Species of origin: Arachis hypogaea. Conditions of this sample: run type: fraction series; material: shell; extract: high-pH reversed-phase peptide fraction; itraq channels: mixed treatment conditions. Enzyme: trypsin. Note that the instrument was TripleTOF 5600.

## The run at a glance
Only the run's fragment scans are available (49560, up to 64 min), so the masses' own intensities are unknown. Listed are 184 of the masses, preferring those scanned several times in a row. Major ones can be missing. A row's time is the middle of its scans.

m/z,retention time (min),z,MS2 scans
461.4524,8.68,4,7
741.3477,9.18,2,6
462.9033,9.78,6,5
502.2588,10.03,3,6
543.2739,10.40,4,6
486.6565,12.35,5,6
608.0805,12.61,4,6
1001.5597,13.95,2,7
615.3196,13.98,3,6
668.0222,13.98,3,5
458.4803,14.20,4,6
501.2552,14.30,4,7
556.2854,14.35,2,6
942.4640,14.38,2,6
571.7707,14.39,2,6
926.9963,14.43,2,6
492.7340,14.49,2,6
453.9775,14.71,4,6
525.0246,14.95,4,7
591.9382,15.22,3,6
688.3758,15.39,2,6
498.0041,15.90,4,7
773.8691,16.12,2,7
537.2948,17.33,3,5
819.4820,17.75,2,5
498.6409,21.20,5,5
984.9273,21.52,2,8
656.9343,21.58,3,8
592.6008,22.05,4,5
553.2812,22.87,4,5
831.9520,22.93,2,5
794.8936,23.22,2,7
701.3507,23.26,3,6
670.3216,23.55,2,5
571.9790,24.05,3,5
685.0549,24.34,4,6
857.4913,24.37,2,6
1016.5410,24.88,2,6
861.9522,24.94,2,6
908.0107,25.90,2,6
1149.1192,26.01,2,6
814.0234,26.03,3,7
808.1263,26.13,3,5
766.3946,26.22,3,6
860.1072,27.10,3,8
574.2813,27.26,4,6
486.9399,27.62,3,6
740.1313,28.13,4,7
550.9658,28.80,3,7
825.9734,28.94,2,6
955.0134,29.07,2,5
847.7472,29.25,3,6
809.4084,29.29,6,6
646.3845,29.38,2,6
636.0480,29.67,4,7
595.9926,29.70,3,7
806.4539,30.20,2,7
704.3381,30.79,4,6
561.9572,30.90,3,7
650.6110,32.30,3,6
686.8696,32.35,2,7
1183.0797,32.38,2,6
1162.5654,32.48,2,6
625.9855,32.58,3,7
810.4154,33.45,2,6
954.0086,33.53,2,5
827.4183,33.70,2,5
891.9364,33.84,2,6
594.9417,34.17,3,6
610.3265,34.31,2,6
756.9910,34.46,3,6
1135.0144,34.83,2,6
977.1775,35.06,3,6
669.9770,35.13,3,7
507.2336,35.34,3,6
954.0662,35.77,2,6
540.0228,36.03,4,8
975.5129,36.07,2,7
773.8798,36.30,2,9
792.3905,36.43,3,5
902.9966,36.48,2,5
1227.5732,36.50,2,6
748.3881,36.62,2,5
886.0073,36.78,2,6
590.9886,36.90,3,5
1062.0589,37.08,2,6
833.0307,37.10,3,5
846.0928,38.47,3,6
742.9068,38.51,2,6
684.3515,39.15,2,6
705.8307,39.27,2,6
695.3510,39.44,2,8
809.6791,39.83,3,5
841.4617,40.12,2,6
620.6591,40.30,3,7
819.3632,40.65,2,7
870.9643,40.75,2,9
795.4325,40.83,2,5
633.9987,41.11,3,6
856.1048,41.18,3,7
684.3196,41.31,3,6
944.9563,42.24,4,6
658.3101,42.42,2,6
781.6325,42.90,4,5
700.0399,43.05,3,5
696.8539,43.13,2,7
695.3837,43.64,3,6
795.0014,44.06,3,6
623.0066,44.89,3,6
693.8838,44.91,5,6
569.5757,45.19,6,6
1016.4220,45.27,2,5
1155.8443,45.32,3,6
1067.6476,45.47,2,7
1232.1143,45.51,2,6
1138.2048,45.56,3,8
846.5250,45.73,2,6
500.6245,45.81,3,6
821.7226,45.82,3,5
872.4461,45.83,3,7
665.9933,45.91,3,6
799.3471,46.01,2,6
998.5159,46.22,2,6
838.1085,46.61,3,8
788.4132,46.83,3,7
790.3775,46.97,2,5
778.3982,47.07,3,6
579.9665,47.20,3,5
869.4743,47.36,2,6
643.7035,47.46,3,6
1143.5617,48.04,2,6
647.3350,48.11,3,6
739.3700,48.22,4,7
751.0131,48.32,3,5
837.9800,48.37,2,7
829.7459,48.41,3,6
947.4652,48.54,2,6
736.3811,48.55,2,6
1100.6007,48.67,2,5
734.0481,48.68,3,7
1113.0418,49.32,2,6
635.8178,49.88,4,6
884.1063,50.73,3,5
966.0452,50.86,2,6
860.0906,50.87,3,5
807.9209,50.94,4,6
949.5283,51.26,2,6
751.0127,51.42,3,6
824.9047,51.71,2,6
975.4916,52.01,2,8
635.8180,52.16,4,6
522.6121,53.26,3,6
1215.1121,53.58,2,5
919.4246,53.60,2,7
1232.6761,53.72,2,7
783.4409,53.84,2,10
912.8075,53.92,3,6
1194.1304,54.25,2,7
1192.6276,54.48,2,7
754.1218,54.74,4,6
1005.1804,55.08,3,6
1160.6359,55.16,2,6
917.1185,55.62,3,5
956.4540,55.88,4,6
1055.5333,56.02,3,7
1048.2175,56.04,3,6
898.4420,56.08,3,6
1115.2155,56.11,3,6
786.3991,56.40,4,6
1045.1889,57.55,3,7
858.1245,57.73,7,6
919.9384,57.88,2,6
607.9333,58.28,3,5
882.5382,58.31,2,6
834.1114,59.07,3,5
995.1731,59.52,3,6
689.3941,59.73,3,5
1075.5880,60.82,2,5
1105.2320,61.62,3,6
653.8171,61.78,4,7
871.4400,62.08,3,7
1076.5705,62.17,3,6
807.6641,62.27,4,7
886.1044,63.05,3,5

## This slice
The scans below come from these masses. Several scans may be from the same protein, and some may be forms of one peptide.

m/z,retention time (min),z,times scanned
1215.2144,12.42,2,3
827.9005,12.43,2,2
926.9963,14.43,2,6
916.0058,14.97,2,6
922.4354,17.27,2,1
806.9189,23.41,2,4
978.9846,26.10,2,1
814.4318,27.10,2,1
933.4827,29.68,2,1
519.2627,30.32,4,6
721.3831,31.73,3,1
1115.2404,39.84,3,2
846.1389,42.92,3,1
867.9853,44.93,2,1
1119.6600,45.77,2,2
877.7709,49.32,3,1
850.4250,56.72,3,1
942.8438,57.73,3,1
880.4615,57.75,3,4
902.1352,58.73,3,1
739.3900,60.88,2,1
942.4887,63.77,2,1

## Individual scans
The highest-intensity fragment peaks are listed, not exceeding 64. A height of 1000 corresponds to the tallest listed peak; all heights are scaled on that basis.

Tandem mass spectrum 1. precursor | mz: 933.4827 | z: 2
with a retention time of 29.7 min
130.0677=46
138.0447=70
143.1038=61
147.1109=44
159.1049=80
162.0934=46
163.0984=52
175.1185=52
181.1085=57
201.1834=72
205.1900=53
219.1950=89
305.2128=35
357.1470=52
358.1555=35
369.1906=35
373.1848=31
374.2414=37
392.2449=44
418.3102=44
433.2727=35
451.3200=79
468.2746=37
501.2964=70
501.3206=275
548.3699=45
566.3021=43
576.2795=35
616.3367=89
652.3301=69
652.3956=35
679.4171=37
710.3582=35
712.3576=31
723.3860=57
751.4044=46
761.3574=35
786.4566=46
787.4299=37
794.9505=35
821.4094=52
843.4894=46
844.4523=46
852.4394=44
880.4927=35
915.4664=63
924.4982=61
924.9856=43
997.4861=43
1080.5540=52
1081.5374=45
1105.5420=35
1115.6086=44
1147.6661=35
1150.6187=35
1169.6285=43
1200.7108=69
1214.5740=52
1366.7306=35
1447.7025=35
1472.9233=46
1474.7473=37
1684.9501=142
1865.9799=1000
ID: [iTRAQ8plex]-SMEVTVEGIN[Deamidated]GVLGR
P(correct): 99%
Fragment matches:
1865.9799	p
501.3206	y5
616.3367	y6
652.3301	b3
915.4664	y9
924.4982	p-H2O^2+
1080.5540	b7
175.1185	y1
786.4566	y8
751.4044	b4
1115.6086	y11
392.2449	b1
852.4394	b5
924.9856	p-NH3^2+
1474.7473	y14
305.2128	tag ion

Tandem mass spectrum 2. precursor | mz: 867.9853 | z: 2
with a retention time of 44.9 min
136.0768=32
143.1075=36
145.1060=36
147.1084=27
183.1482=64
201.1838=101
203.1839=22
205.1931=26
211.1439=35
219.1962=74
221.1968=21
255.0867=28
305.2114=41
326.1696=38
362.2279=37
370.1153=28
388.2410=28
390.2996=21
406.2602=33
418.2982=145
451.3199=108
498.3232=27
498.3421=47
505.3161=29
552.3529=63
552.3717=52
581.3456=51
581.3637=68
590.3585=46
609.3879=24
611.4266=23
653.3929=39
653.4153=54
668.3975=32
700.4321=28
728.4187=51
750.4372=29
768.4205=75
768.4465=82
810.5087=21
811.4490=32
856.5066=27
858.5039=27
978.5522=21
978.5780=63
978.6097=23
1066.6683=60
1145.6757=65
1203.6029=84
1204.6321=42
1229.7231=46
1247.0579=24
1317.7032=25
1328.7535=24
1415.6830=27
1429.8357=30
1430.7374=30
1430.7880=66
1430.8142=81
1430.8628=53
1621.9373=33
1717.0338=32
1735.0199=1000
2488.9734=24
ID: [iTRAQ8plex]-GLDGNSYLIPLRL
P(correct): 85%
Close rivals: [iTRAQ8plex]-LEVGMTFTTK[iTRAQ8plex] 10%
The fragments do not clearly separate these candidates.
Fragment matches (best match):
1735.0199	p
1430.7880	b11-NH3
1145.6757	y10
498.3421	y4
305.2114	tag ion
136.0768	imm. Y
1317.7032	b10-NH3
611.4266	y5

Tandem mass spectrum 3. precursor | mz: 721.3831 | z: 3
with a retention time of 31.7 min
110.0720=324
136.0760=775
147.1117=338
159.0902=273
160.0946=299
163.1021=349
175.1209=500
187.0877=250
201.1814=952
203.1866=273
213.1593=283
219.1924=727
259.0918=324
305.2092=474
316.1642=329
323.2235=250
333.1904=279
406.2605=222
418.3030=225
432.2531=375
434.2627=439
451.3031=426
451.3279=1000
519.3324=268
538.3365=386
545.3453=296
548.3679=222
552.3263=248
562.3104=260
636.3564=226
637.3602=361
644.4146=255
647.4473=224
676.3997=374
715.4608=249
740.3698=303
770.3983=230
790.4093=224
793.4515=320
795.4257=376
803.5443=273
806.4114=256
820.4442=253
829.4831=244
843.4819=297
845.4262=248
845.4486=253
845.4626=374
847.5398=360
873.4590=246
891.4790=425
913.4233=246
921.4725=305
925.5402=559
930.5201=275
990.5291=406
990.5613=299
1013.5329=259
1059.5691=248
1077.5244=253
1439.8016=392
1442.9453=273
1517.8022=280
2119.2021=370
ID: [iTRAQ8plex]-EIEGGTVLESQAVLVASR
P(correct): 99%
Fragment matches:
175.1209	y1
305.2092	tag ion
434.2627	b1
891.4790	b6
990.5291	b7
432.2531	y4
676.3997	b3
316.1642	y3-NH3
843.4819	y8
545.3453	y5
333.1904	y3
930.5201	y9
519.3324	a2
644.4146	y6
715.4608	y7
1059.5691	y10
873.4590	b6-H2O
636.3564	y12^2+
790.4093	b5
406.2605	a1

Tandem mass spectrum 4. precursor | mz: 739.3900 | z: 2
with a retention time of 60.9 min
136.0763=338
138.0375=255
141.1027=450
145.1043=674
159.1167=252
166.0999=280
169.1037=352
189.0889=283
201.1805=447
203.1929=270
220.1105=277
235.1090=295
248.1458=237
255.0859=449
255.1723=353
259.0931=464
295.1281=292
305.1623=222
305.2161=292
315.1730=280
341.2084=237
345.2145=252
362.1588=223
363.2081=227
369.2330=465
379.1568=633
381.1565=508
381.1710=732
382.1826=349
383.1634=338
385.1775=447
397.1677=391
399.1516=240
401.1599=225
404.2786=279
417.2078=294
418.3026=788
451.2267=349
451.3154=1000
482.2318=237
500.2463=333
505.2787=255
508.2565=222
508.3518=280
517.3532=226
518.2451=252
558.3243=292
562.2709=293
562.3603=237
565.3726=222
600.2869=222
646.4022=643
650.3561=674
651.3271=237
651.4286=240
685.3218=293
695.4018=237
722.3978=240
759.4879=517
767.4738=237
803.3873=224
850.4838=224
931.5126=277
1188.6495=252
ID: unknown

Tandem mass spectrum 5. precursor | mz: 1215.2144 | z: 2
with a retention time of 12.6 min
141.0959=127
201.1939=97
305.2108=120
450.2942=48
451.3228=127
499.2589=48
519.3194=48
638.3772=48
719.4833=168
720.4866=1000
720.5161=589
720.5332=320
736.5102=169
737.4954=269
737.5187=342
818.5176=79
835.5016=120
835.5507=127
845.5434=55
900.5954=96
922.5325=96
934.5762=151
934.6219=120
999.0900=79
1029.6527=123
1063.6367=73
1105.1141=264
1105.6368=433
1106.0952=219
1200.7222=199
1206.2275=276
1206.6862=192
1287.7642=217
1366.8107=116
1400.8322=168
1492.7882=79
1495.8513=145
ID: [iTRAQ8plex]-K[iTRAQ8plex]YELSHEVDLRK[iTRAQ8plex]
P(correct): 99%
Fragment matches:
720.5161	y3
737.5187	b1
1206.2275	p-H2O^2+
1287.7642	y8
1200.7222	y7
1206.6862	p-NH3^2+
1400.8322	y9
934.5762	y5
1495.8513	b7
451.3228	y1
835.5507	y4
1029.6527	b3
305.2108	tag ion
1366.8107	b6
900.5954	b2
818.5176	y4-NH3
1063.6367	y6

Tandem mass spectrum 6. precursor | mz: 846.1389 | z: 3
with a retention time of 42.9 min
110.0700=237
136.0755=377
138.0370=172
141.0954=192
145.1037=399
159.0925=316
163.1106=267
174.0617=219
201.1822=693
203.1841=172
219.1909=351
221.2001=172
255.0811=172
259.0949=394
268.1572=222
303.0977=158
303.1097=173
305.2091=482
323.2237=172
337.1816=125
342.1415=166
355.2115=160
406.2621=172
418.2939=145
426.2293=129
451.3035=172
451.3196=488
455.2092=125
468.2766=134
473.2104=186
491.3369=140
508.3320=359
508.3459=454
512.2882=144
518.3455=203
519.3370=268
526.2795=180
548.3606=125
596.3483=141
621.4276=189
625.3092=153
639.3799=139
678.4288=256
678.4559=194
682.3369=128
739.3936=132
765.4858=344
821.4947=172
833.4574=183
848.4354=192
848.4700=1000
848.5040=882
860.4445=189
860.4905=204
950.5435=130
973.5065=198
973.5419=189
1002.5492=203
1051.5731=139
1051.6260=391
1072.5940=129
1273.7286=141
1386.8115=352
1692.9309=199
ID: [Acetyl]-MEIK[iTRAQ8plex]PGLSALVTGGASGIGK[iTRAQ8plex]
P(correct): 99%
Fragment matches:
848.4700	b4
451.3196	y1
508.3459	y2
1051.6260	y9
1386.8115	b10
765.4858	y5
174.0617	b1
1002.5492	b6
678.4559	y4
621.4276	y3
303.0977	b2
1273.7286	b9
491.3369	y2-NH3
950.5435	y8

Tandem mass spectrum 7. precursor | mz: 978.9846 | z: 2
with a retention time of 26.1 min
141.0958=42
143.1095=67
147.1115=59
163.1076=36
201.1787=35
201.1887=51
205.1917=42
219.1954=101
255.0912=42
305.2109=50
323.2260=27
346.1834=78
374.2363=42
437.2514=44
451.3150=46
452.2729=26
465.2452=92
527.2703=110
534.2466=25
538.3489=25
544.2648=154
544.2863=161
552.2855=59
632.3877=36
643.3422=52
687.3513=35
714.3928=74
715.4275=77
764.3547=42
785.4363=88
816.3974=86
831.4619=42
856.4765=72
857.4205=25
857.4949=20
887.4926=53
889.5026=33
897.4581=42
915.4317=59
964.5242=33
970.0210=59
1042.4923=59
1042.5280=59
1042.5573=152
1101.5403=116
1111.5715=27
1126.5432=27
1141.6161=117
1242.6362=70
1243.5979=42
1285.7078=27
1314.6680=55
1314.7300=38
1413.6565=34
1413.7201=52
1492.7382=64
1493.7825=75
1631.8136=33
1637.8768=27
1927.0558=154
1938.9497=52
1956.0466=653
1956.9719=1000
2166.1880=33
ID: [iTRAQ8plex]-C[Carbamidomethyl]SYTVWAAAVPTGGGR
P(correct): 99%
Fragment matches:
544.2863	y6
1042.5573	y11
1141.6161	y12
1101.5403	b6
527.2703	y6-NH3
465.2452	b1
785.4363	y9
816.3974	b4
346.1834	y4
714.3928	y8
856.4765	y10
1242.6362	y13
1492.7382	y15
970.0210	p-H2O^2+
552.2855	b2
915.4317	b5
1314.6680	b9
1413.7201	b10
643.3422	y7
305.2109	tag ion
437.2514	a1
1243.5979	b8
897.4581	b5-H2O
687.3513	a3
534.2466	b2-H2O

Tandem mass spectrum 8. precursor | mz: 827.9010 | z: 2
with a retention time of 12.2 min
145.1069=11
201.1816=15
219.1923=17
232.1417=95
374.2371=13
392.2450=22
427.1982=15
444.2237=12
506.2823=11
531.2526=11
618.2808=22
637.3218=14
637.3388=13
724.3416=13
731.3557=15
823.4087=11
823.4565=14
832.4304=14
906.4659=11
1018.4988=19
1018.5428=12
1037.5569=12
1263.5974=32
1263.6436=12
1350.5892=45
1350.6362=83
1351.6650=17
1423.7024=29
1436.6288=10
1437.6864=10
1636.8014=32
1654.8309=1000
ID: [iTRAQ8plex]-SGGMSVTLSSPDGR
P(correct): 99%
Fragment matches:
1654.8309	p
232.1417	y2
1263.5974	y13
1423.7024	b12
392.2450	b1
618.2808	y6
1018.4988	y10
731.3557	y7
427.1982	y4-NH3
832.4304	y8
637.3218	b4
724.3416	b5
1037.5569	b8
444.2237	y4
823.4087	b6
531.2526	y5
506.2823	b3
906.4659	b7-H2O

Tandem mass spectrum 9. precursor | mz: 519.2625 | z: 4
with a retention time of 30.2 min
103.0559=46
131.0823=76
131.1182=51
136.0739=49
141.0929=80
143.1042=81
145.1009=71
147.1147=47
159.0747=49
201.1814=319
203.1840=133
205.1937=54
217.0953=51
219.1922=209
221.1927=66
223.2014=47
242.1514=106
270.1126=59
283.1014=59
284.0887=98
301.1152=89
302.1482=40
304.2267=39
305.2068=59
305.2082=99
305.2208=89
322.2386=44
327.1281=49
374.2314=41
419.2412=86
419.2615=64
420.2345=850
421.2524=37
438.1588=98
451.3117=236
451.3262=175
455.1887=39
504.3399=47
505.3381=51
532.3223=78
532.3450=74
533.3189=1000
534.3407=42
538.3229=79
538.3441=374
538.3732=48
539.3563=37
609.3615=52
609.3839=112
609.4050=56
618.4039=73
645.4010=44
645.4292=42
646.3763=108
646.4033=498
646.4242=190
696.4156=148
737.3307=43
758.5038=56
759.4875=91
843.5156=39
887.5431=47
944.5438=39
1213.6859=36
ID: no confident match

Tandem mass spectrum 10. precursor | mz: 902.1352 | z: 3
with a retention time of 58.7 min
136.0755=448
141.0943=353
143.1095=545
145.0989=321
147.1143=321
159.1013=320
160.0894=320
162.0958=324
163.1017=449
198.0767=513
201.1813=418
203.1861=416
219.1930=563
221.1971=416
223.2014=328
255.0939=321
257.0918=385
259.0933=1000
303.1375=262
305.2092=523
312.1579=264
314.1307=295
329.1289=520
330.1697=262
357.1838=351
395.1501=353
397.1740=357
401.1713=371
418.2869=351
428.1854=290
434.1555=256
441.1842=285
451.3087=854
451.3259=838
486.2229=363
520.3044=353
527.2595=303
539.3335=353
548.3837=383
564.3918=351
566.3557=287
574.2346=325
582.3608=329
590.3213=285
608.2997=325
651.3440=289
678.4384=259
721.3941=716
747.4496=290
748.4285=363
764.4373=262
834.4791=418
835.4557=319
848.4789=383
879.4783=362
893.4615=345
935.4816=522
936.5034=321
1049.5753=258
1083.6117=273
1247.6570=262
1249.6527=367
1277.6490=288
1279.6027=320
ID: [iTRAQ8plex]-GDMLIAQDEIFGPVMSLMK[iTRAQ8plex] with an M+1 precursor
P(correct): 80%
Fragment matches:
451.3259	y1
721.3941	b4
935.4816	y14^2+
834.4791	b5
1249.6527	a9
582.3608	y2
608.2997	b3
1277.6490	b9
678.4384	y3-NH3

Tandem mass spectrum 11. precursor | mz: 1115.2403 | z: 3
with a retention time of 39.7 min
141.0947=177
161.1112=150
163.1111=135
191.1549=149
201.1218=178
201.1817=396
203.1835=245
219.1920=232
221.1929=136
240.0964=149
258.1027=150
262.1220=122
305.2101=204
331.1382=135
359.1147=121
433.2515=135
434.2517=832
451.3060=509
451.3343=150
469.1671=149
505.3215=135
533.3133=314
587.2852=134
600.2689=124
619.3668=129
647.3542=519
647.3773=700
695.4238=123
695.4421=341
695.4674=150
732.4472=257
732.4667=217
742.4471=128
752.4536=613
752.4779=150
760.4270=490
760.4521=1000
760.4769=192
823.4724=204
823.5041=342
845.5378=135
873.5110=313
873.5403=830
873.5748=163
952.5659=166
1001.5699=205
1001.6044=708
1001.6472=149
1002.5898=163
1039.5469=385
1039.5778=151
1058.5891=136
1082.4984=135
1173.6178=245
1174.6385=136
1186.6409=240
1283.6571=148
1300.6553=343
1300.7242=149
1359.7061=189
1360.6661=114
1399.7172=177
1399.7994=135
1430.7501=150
ID: [iTRAQ8plex]-EVNLIQGN[Deamidated]GEAGSIEQVNFSEAGPFK[iTRAQ8plex]
P(correct): 95%
Fragment matches:
760.4521	b4
434.2517	b1
873.5403	b5
1001.6044	b6
647.3773	b3
752.4536	y4
451.3060	y1
1300.6553	y9
823.5041	y5
695.4421	y3
533.3133	b2
732.4472	a4
1173.6178	b8
1186.6409	y8
305.2101	tag ion
1359.7061	b10
201.1218	internal-SI
1399.7172	y10
952.5659	y6
1039.5778	y7
1430.7501	b11
1283.6571	y9-NH3
1058.5891	b7
1174.6385	b8 M+1
845.5378	a5
505.3215	a2
619.3668	a3
742.4471	b4-H2O
262.1220	internal-NF
359.1147	internal-GN[Deamidated]GE

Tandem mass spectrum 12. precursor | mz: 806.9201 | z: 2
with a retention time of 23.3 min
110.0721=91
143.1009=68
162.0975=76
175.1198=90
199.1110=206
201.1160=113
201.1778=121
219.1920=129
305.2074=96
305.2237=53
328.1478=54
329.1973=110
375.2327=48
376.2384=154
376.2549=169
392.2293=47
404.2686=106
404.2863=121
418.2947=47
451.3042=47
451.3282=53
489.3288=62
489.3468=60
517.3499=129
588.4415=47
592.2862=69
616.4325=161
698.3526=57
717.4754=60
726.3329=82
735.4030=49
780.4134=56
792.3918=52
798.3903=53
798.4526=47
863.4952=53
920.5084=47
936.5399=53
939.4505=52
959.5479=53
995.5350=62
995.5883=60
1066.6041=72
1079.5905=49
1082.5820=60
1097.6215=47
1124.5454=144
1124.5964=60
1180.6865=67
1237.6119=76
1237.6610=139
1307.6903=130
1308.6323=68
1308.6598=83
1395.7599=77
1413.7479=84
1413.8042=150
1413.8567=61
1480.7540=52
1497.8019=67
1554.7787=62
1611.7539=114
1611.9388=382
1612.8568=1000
ID: [iTRAQ8plex]-AIGQFTVTANMR
P(correct): 90%
Fragment matches:
1612.8568	p
376.2549	b1
1124.5454	y10
1307.6903	b10
305.2074	tag ion
175.1198	y1
1237.6119	y11
592.2862	y5
489.3288	b2
792.3918	y7
939.4505	y8
798.4526	p-NH3^2+

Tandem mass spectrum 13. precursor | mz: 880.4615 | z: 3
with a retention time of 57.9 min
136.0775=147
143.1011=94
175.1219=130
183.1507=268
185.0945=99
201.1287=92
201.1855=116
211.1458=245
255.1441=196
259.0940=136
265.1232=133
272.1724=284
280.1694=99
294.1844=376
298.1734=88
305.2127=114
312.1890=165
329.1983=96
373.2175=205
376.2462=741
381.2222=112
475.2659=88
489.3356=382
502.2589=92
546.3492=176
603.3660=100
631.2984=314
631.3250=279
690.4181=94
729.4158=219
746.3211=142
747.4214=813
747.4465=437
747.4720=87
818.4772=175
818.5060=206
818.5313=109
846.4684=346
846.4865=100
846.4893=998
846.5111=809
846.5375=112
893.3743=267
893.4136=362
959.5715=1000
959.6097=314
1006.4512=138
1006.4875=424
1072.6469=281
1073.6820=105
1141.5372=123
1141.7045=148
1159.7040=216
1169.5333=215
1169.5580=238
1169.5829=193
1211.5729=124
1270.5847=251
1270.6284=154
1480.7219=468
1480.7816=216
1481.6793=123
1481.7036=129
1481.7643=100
ID: [iTRAQ8plex]-AIGGSGVLISPLTYIFDEETPR
P(correct): 99%
Fragment matches:
959.5715	b8
846.4893	b7
747.4214	b6
376.2462	b1
1480.7219	y12
1006.4875	y8
489.3356	b2
294.1844	internal-PLT-H2O
893.4136	y7
631.2984	y5
272.1724	y2
1072.6469	b9
183.1507	internal-PL-CO
1270.5847	y10
211.1458	internal-PL
1169.5580	y9
729.4158	b6-H2O
1159.7040	b10
818.5060	a7
373.2175	y3
255.1441	y2-NH3
546.3492	b3
312.1890	internal-PLT
1141.7045	b10-H2O
136.0775	imm. Y
746.3211	y6
259.0940	internal-EE
175.1219	y1
1481.7036	y12 M+1
305.2127	tag ion
603.3660	b4
185.0945	internal-SP
690.4181	b5
502.2589	y4
298.1734	internal-ISP

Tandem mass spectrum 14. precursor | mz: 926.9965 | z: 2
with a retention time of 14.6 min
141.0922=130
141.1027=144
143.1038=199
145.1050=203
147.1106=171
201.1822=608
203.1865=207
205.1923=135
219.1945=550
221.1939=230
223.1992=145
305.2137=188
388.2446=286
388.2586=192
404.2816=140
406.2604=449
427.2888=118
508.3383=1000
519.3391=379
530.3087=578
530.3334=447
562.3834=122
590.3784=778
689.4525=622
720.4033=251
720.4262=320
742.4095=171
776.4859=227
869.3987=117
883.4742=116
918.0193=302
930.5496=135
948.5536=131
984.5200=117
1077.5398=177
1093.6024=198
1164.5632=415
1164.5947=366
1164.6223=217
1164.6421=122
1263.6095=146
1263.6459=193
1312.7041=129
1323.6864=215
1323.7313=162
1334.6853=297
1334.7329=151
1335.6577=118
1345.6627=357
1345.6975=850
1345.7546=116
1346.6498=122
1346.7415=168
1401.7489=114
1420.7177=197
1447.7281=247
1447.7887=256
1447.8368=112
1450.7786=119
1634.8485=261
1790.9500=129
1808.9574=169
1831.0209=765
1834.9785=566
ID: [iTRAQ8plex]-TLAVSATYPDGK[iTRAQ8plex] with a sodium ion in place of a proton (+21.982 Da) (unlocalised)
P(correct): 90%
Fragment matches:
508.3383	y2
1345.6975	b10
590.3784	b3
689.4525	b4
406.2604	b1
519.3391	b2
1164.5947	y8
918.0193	p-H2O^2+
1334.6853	y10
1447.7887	y11
776.4859	b5
1093.6024	b8-H2O
1263.6459	y9
305.2137	tag ion
1077.5398	y7
742.4095	y4
930.5496	b7-H2O
948.5536	b7
562.3834	a3

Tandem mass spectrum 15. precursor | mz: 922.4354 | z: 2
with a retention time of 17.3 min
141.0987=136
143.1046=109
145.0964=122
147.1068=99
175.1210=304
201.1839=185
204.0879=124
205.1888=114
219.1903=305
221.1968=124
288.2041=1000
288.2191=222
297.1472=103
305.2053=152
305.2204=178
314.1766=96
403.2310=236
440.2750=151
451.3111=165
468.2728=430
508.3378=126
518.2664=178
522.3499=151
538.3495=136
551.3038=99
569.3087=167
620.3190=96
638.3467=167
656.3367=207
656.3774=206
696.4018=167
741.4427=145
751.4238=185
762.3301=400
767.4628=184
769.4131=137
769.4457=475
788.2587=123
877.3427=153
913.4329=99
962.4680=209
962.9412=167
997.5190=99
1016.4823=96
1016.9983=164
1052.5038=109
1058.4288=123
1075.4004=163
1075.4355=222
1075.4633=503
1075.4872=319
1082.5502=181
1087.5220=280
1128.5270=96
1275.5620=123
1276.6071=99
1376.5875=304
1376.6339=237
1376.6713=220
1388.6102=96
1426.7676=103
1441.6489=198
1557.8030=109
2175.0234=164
ID: [iTRAQ8plex]-YTSLPTDEDDDIR
P(correct): 99%
Fragment matches:
288.2041	y2
1075.4633	y9
769.4457	b4
468.2728	b1
762.3301	y6
175.1210	y1
1376.6339	y12
403.2310	y3
656.3367	b3
1441.6489	b10
751.4238	b4-H2O
1082.5502	b7
518.2664	y4
569.3087	b2
638.3467	b3-H2O
877.3427	y7
440.2750	a1
741.4427	a4
1058.4288	y9-NH3
1275.5620	y11
551.3038	b2-H2O
913.4329	p-H2O^2+

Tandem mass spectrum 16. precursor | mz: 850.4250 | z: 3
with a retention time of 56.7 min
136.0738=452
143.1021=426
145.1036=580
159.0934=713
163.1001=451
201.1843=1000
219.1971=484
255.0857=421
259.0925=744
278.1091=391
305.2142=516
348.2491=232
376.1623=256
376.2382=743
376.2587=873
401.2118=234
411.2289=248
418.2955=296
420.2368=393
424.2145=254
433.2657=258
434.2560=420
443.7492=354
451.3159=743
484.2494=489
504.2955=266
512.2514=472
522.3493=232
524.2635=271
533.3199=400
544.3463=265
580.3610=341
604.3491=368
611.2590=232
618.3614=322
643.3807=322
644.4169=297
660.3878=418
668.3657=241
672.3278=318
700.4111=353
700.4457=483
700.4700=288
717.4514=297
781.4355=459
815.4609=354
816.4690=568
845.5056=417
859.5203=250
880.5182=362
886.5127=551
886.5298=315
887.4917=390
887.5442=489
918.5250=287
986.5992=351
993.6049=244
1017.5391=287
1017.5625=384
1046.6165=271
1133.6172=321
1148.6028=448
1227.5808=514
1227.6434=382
ID: [iTRAQ8plex]-APAVGWMMYNMLVSNEK[iTRAQ8plex]
P(correct): 99%
Fragment matches:
376.2587	b1
451.3159	y1
159.0934	imm. W
886.5127	b6
305.2142	tag ion
700.4457	b5
781.4355	y4
136.0738	imm. Y
1148.6028	b8
880.5182	y5
580.3610	y2
1017.5391	b7
544.3463	b3
993.6049	y6
348.2491	a1

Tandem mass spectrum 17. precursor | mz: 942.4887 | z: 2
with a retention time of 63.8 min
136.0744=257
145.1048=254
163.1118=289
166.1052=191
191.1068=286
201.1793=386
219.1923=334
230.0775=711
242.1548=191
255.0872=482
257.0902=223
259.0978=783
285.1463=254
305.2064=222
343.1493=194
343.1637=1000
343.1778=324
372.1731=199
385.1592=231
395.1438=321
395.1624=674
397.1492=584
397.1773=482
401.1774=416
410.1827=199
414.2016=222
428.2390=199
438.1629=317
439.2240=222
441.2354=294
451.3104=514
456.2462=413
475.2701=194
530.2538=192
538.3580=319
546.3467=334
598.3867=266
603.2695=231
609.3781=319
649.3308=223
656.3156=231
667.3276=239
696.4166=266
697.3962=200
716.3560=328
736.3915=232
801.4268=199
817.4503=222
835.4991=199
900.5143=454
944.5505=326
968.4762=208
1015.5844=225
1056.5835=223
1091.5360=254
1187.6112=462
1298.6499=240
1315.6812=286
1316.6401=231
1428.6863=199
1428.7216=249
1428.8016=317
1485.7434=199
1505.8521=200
ID: unknown

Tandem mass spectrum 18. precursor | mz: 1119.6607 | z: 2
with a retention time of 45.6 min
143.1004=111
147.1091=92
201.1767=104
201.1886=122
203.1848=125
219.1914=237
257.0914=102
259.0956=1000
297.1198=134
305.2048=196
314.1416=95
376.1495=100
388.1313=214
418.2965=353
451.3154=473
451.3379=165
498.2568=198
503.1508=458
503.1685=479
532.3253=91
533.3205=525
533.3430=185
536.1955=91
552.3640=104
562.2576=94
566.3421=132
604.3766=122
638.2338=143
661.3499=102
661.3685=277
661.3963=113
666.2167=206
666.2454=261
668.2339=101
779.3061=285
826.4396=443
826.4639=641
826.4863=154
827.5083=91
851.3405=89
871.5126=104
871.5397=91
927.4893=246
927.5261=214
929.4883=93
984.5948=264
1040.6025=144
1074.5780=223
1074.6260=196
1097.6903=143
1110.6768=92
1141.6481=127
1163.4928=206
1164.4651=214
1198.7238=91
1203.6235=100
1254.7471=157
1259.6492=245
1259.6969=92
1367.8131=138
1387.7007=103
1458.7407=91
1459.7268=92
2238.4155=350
ID: [iTRAQ8plex]-LDQPIILTGFSALNK[iTRAQ8plex]
P(correct): 99%
Fragment matches:
533.3205	b2
451.3154	y1
418.2965	b1
661.3685	b3
984.5948	b6
1254.7471	y9
1040.6025	y7
1097.6903	b7
1367.8131	y10
1141.6481	y8
871.5126	b5
1110.6768	p-H2O^2+
1198.7238	b8

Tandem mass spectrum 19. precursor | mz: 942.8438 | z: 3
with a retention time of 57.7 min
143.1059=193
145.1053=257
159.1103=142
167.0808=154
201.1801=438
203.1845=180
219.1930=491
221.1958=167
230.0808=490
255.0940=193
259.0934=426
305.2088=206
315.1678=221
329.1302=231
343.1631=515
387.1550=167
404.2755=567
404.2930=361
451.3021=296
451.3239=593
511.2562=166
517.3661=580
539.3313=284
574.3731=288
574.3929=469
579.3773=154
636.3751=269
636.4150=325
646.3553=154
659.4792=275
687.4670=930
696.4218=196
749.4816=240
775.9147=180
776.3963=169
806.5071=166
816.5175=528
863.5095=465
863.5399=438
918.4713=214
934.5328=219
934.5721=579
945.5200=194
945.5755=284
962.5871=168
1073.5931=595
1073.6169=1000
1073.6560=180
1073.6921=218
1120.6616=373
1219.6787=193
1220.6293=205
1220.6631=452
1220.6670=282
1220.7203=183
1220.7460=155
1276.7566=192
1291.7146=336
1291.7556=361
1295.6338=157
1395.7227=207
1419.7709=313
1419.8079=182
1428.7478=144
ID: [iTRAQ8plex]-VLGIEEQFAQMGVSVAGGLGQK[iTRAQ8plex]
P(correct): 99%
Fragment matches:
1073.6169	b7
687.4670	b4
451.3239	y1
517.3661	b2
934.5721	y7
404.2755	b1
816.5175	b5
574.3929	b3
863.5399	y6
259.0934	internal-EE
1120.6616	y9
1291.7146	b9
636.4150	y3
1419.7709	b10
945.5755	b6
1220.6670	b8
659.4792	a4
749.4816	y4
315.1678	internal-SVAG
305.2088	tag ion
1276.7566	y11
387.1550	internal-EEQ
806.5071	y5
579.3773	y2

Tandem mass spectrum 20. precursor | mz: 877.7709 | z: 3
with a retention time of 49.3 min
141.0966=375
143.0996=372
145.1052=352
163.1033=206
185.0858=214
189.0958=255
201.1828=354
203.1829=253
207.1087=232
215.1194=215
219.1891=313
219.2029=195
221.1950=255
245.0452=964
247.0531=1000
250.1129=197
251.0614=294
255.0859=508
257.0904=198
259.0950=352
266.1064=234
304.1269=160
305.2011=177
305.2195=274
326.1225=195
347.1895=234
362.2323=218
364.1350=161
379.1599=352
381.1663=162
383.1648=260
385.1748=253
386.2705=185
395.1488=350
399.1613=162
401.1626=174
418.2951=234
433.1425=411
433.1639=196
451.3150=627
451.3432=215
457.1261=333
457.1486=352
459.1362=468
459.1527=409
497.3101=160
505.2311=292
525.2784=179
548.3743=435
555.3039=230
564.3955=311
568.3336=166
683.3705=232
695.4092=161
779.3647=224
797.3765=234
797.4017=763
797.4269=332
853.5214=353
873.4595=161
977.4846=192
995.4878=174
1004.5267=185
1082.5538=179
ID: [iTRAQ8plex]-GYASNPTSFSSDFISAMIK[iTRAQ8plex]
P(correct): 99%
Fragment matches:
797.4017	b5
451.3150	y1
853.5214	y5
564.3955	y2
683.3705	b4
779.3647	b5-H2O
362.2323	b1
977.4846	b7-H2O
1082.5538	b8
525.2784	b2
995.4878	b7
568.3336	a3
497.3101	a2

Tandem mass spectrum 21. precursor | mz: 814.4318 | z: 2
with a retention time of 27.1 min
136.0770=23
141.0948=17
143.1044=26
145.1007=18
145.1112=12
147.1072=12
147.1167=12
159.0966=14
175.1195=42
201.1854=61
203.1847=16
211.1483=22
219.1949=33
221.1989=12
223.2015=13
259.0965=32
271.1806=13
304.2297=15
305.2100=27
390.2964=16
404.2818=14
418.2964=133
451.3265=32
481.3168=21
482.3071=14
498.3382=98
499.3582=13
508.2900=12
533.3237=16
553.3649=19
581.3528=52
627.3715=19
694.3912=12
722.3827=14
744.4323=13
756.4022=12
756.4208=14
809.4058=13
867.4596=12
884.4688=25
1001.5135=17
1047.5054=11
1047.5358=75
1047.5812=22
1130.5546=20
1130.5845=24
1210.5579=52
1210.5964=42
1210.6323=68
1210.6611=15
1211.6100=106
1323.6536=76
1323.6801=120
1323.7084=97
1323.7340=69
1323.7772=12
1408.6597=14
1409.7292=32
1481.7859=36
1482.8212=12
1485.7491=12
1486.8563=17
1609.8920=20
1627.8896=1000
ID: [iTRAQ8plex]-LYYQEEPLLR
P(correct): 99%
Fragment matches:
1627.8896	p
418.2964	b1
1323.6801	b8-NH3
498.3382	y4
1047.5358	y8
581.3528	b2
1210.5964	y9
175.1195	y1
305.2100	tag ion
884.4688	y7
136.0770	imm. Y
481.3168	y4-NH3
1130.5546	b6
627.3715	y5
553.3649	a2
1001.5135	b5
390.2964	a1
756.4208	y6
744.4323	b3
271.1806	y2-NH3
867.4596	y7-NH3

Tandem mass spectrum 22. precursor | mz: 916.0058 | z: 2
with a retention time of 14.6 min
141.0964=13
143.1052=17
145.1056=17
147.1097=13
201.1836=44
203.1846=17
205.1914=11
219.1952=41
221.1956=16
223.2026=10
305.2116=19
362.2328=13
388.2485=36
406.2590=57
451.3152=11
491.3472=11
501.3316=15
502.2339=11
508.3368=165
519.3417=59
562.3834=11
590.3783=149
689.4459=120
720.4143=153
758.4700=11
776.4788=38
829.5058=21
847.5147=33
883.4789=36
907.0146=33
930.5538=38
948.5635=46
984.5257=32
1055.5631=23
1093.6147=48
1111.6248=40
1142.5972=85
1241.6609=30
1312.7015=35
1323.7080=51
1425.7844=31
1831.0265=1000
Relative to scan 14, this peptide measures about 21.98 Da lighter. The peaks in common include that scan's b1, b2, b3, b4, b5, b7 and y2. Shifted by that mass: that scan's b10 to 1323.7080, y4 to 720.4143, y7 to 1055.5631, y8 to 1142.5972, y9 to 1241.6609.
ID: [iTRAQ8plex]-TLAVSATYPDGK[iTRAQ8plex]
P(correct): 99%
Fragment matches:
1831.0265	p
508.3368	y2
720.4143	y4
590.3783	b3
689.4459	b4
1142.5972	y8
519.3417	b2
406.2590	b1
1323.7080	b10
1093.6147	b8-H2O
948.5635	b7
1111.6248	b8
776.4788	b5
930.5538	b7-H2O
883.4789	y5
1312.7015	y10
847.5147	b6
907.0146	p-H2O^2+
984.5257	y6
1425.7844	y11
1241.6609	y9
1055.5631	y7
829.5058	b6-H2O
305.2116	tag ion
501.3316	b2-H2O
491.3472	a2
758.4700	b5-H2O
562.3834	a3
451.3152	y1

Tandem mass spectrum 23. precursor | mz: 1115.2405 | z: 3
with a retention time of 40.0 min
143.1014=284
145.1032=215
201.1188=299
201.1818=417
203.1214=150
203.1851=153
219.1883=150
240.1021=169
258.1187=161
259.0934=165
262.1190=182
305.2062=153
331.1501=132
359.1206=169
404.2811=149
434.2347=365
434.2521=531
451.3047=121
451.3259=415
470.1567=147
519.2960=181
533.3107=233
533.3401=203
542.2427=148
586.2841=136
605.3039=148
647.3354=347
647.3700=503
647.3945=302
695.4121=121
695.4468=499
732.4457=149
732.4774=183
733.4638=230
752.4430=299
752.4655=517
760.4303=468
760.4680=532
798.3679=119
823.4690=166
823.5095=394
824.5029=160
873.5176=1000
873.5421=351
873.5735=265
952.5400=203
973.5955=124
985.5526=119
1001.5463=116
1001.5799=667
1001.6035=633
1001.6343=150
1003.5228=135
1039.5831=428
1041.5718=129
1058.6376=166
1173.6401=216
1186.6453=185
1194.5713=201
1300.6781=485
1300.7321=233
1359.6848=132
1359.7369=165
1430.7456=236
The same precursor as scan 11 and at about the same time. The peaks in common include that scan's b10, b11, y3, y4, y5, y7, y8 and y9.
ID: [iTRAQ8plex]-EVNLIQGN[Deamidated]GEAGSIEQVNFSEAGPFK[iTRAQ8plex]
P(correct): 95%
Fragment matches:
1001.6035	b6
760.4680	b4
434.2521	b1
752.4655	y4
647.3700	b3
695.4468	y3
1300.6781	y9
1039.5831	y7
451.3259	y1
823.5095	y5
873.5421	b5
1430.7456	b11
533.3107	b2
1173.6401	b8
952.5400	y6
1186.6453	y8
262.1190	internal-NF
359.1206	internal-GN[Deamidated]GE
1058.6376	b7
824.5029	y5 M+1
1359.6848	b10
1041.5718	b7-NH3
973.5955	a6

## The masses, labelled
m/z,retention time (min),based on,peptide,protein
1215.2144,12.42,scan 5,[iTRAQ8plex]-K[iTRAQ8plex]YELSHEVDLRK[iTRAQ8plex],Lectin (A0A444XSL0)
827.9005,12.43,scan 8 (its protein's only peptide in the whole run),[iTRAQ8plex]-SGGMSVTLSSPDGR,AT-hook motif nuclear-localized protein (A0A445DE07) (rests on one peptide)
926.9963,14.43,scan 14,"[iTRAQ8plex]-TLAVSATYPDGK[iTRAQ8plex], carrying a sodium ion in place of a proton (+21.982 Da) at an undetermined site",Lectin (A0A444XSL0)
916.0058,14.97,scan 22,[iTRAQ8plex]-TLAVSATYPDGK[iTRAQ8plex],Lectin (A0A444XSL0)
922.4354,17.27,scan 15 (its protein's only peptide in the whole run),[iTRAQ8plex]-YTSLPTDEDDDIR,Uncharacterized protein (A0A444YGC9) (rests on one peptide)
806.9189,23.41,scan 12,[iTRAQ8plex]-AIGQFTVTANMR,ATP phosphoribosyltransferase (A0A444ZC22)
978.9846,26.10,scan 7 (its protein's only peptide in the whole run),[iTRAQ8plex]-C[Carbamidomethyl]SYTVWAAAVPTGGGR,Thaumatin-like protein (A0A445EIQ1) (rests on one peptide)
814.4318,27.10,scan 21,[iTRAQ8plex]-LYYQEEPLLR,Uncharacterized protein (A0A445C9V3)
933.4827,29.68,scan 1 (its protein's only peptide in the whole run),[iTRAQ8plex]-SMEVTVEGIN[Deamidated]GVLGR,AB hydrolase-1 domain-containing protein (A0A444YJU9) (rests on one peptide)
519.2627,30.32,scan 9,unassigned,-
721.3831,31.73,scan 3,[iTRAQ8plex]-EIEGGTVLESQAVLVASR,ATP phosphoribosyltransferase (A0A444ZC22)
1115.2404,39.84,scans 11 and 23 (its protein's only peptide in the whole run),[iTRAQ8plex]-EVNLIQGN[Deamidated]GEAGSIEQVNFSEAGPFK[iTRAQ8plex],Bet v I/Major latex protein domain-containing protein (A0A445ELV4) (rests on one peptide)
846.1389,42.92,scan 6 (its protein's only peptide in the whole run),[Acetyl]-MEIK[iTRAQ8plex]PGLSALVTGGASGIGK[iTRAQ8plex],Enoyl reductase (ER) domain-containing protein (A0A444X3N3) (rests on one peptide)
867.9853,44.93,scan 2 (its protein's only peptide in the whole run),[iTRAQ8plex]-GLDGNSYLIPLRL,Fe2OG dioxygenase domain-containing protein (A0A445CZE5) (rests on one peptide)
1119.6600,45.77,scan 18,[iTRAQ8plex]-LDQPIILTGFSALNK[iTRAQ8plex],Uncharacterized protein (A0A445C9V3)
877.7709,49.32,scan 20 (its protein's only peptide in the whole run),[iTRAQ8plex]-GYASNPTSFSSDFISAMIK[iTRAQ8plex],Peroxidase (A0A445B5N9) (rests on one peptide)
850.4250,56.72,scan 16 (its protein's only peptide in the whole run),[iTRAQ8plex]-APAVGWMMYNMLVSNEK[iTRAQ8plex],AB hydrolase-1 domain-containing protein (A0A445AZS7) (rests on one peptide)
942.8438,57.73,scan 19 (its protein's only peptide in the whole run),[iTRAQ8plex]-VLGIEEQFAQMGVSVAGGLGQK[iTRAQ8plex],PB1 domain-containing protein (A0A444XW58) (rests on one peptide)
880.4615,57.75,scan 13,[iTRAQ8plex]-AIGGSGVLISPLTYIFDEETPR,ATP phosphoribosyltransferase (A0A444ZC22)
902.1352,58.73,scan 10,[iTRAQ8plex]-GDMLIAQDEIFGPVMSLMK[iTRAQ8plex] with an M+1 precursor (uncertain),"Aldehyde dehydrogenase 1 (A0A444Z013), if the peptide is right"
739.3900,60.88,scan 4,unassigned,-
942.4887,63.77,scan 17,unassigned,-

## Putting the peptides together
- Scans 3, 12 and 13: 3 peptides of ATP phosphoribosyltransferase (Ahy_B04g069254, A0A444ZC22). These scans cover residues 250-267, 293-304 and 365-386 of its 396 residues.
- Scans 5, 14 and 22: 2 peptides of Lectin (Ahy_B09g098987, A0A444XSL0). These scans cover residues 200-223 of its 274 residues.
- Scans 18 and 21: 2 peptides of Uncharacterized protein (Ahy_A07g033568, A0A445C9V3). These scans cover residues 1257-1266 and 1767-1781 of its 2263 residues.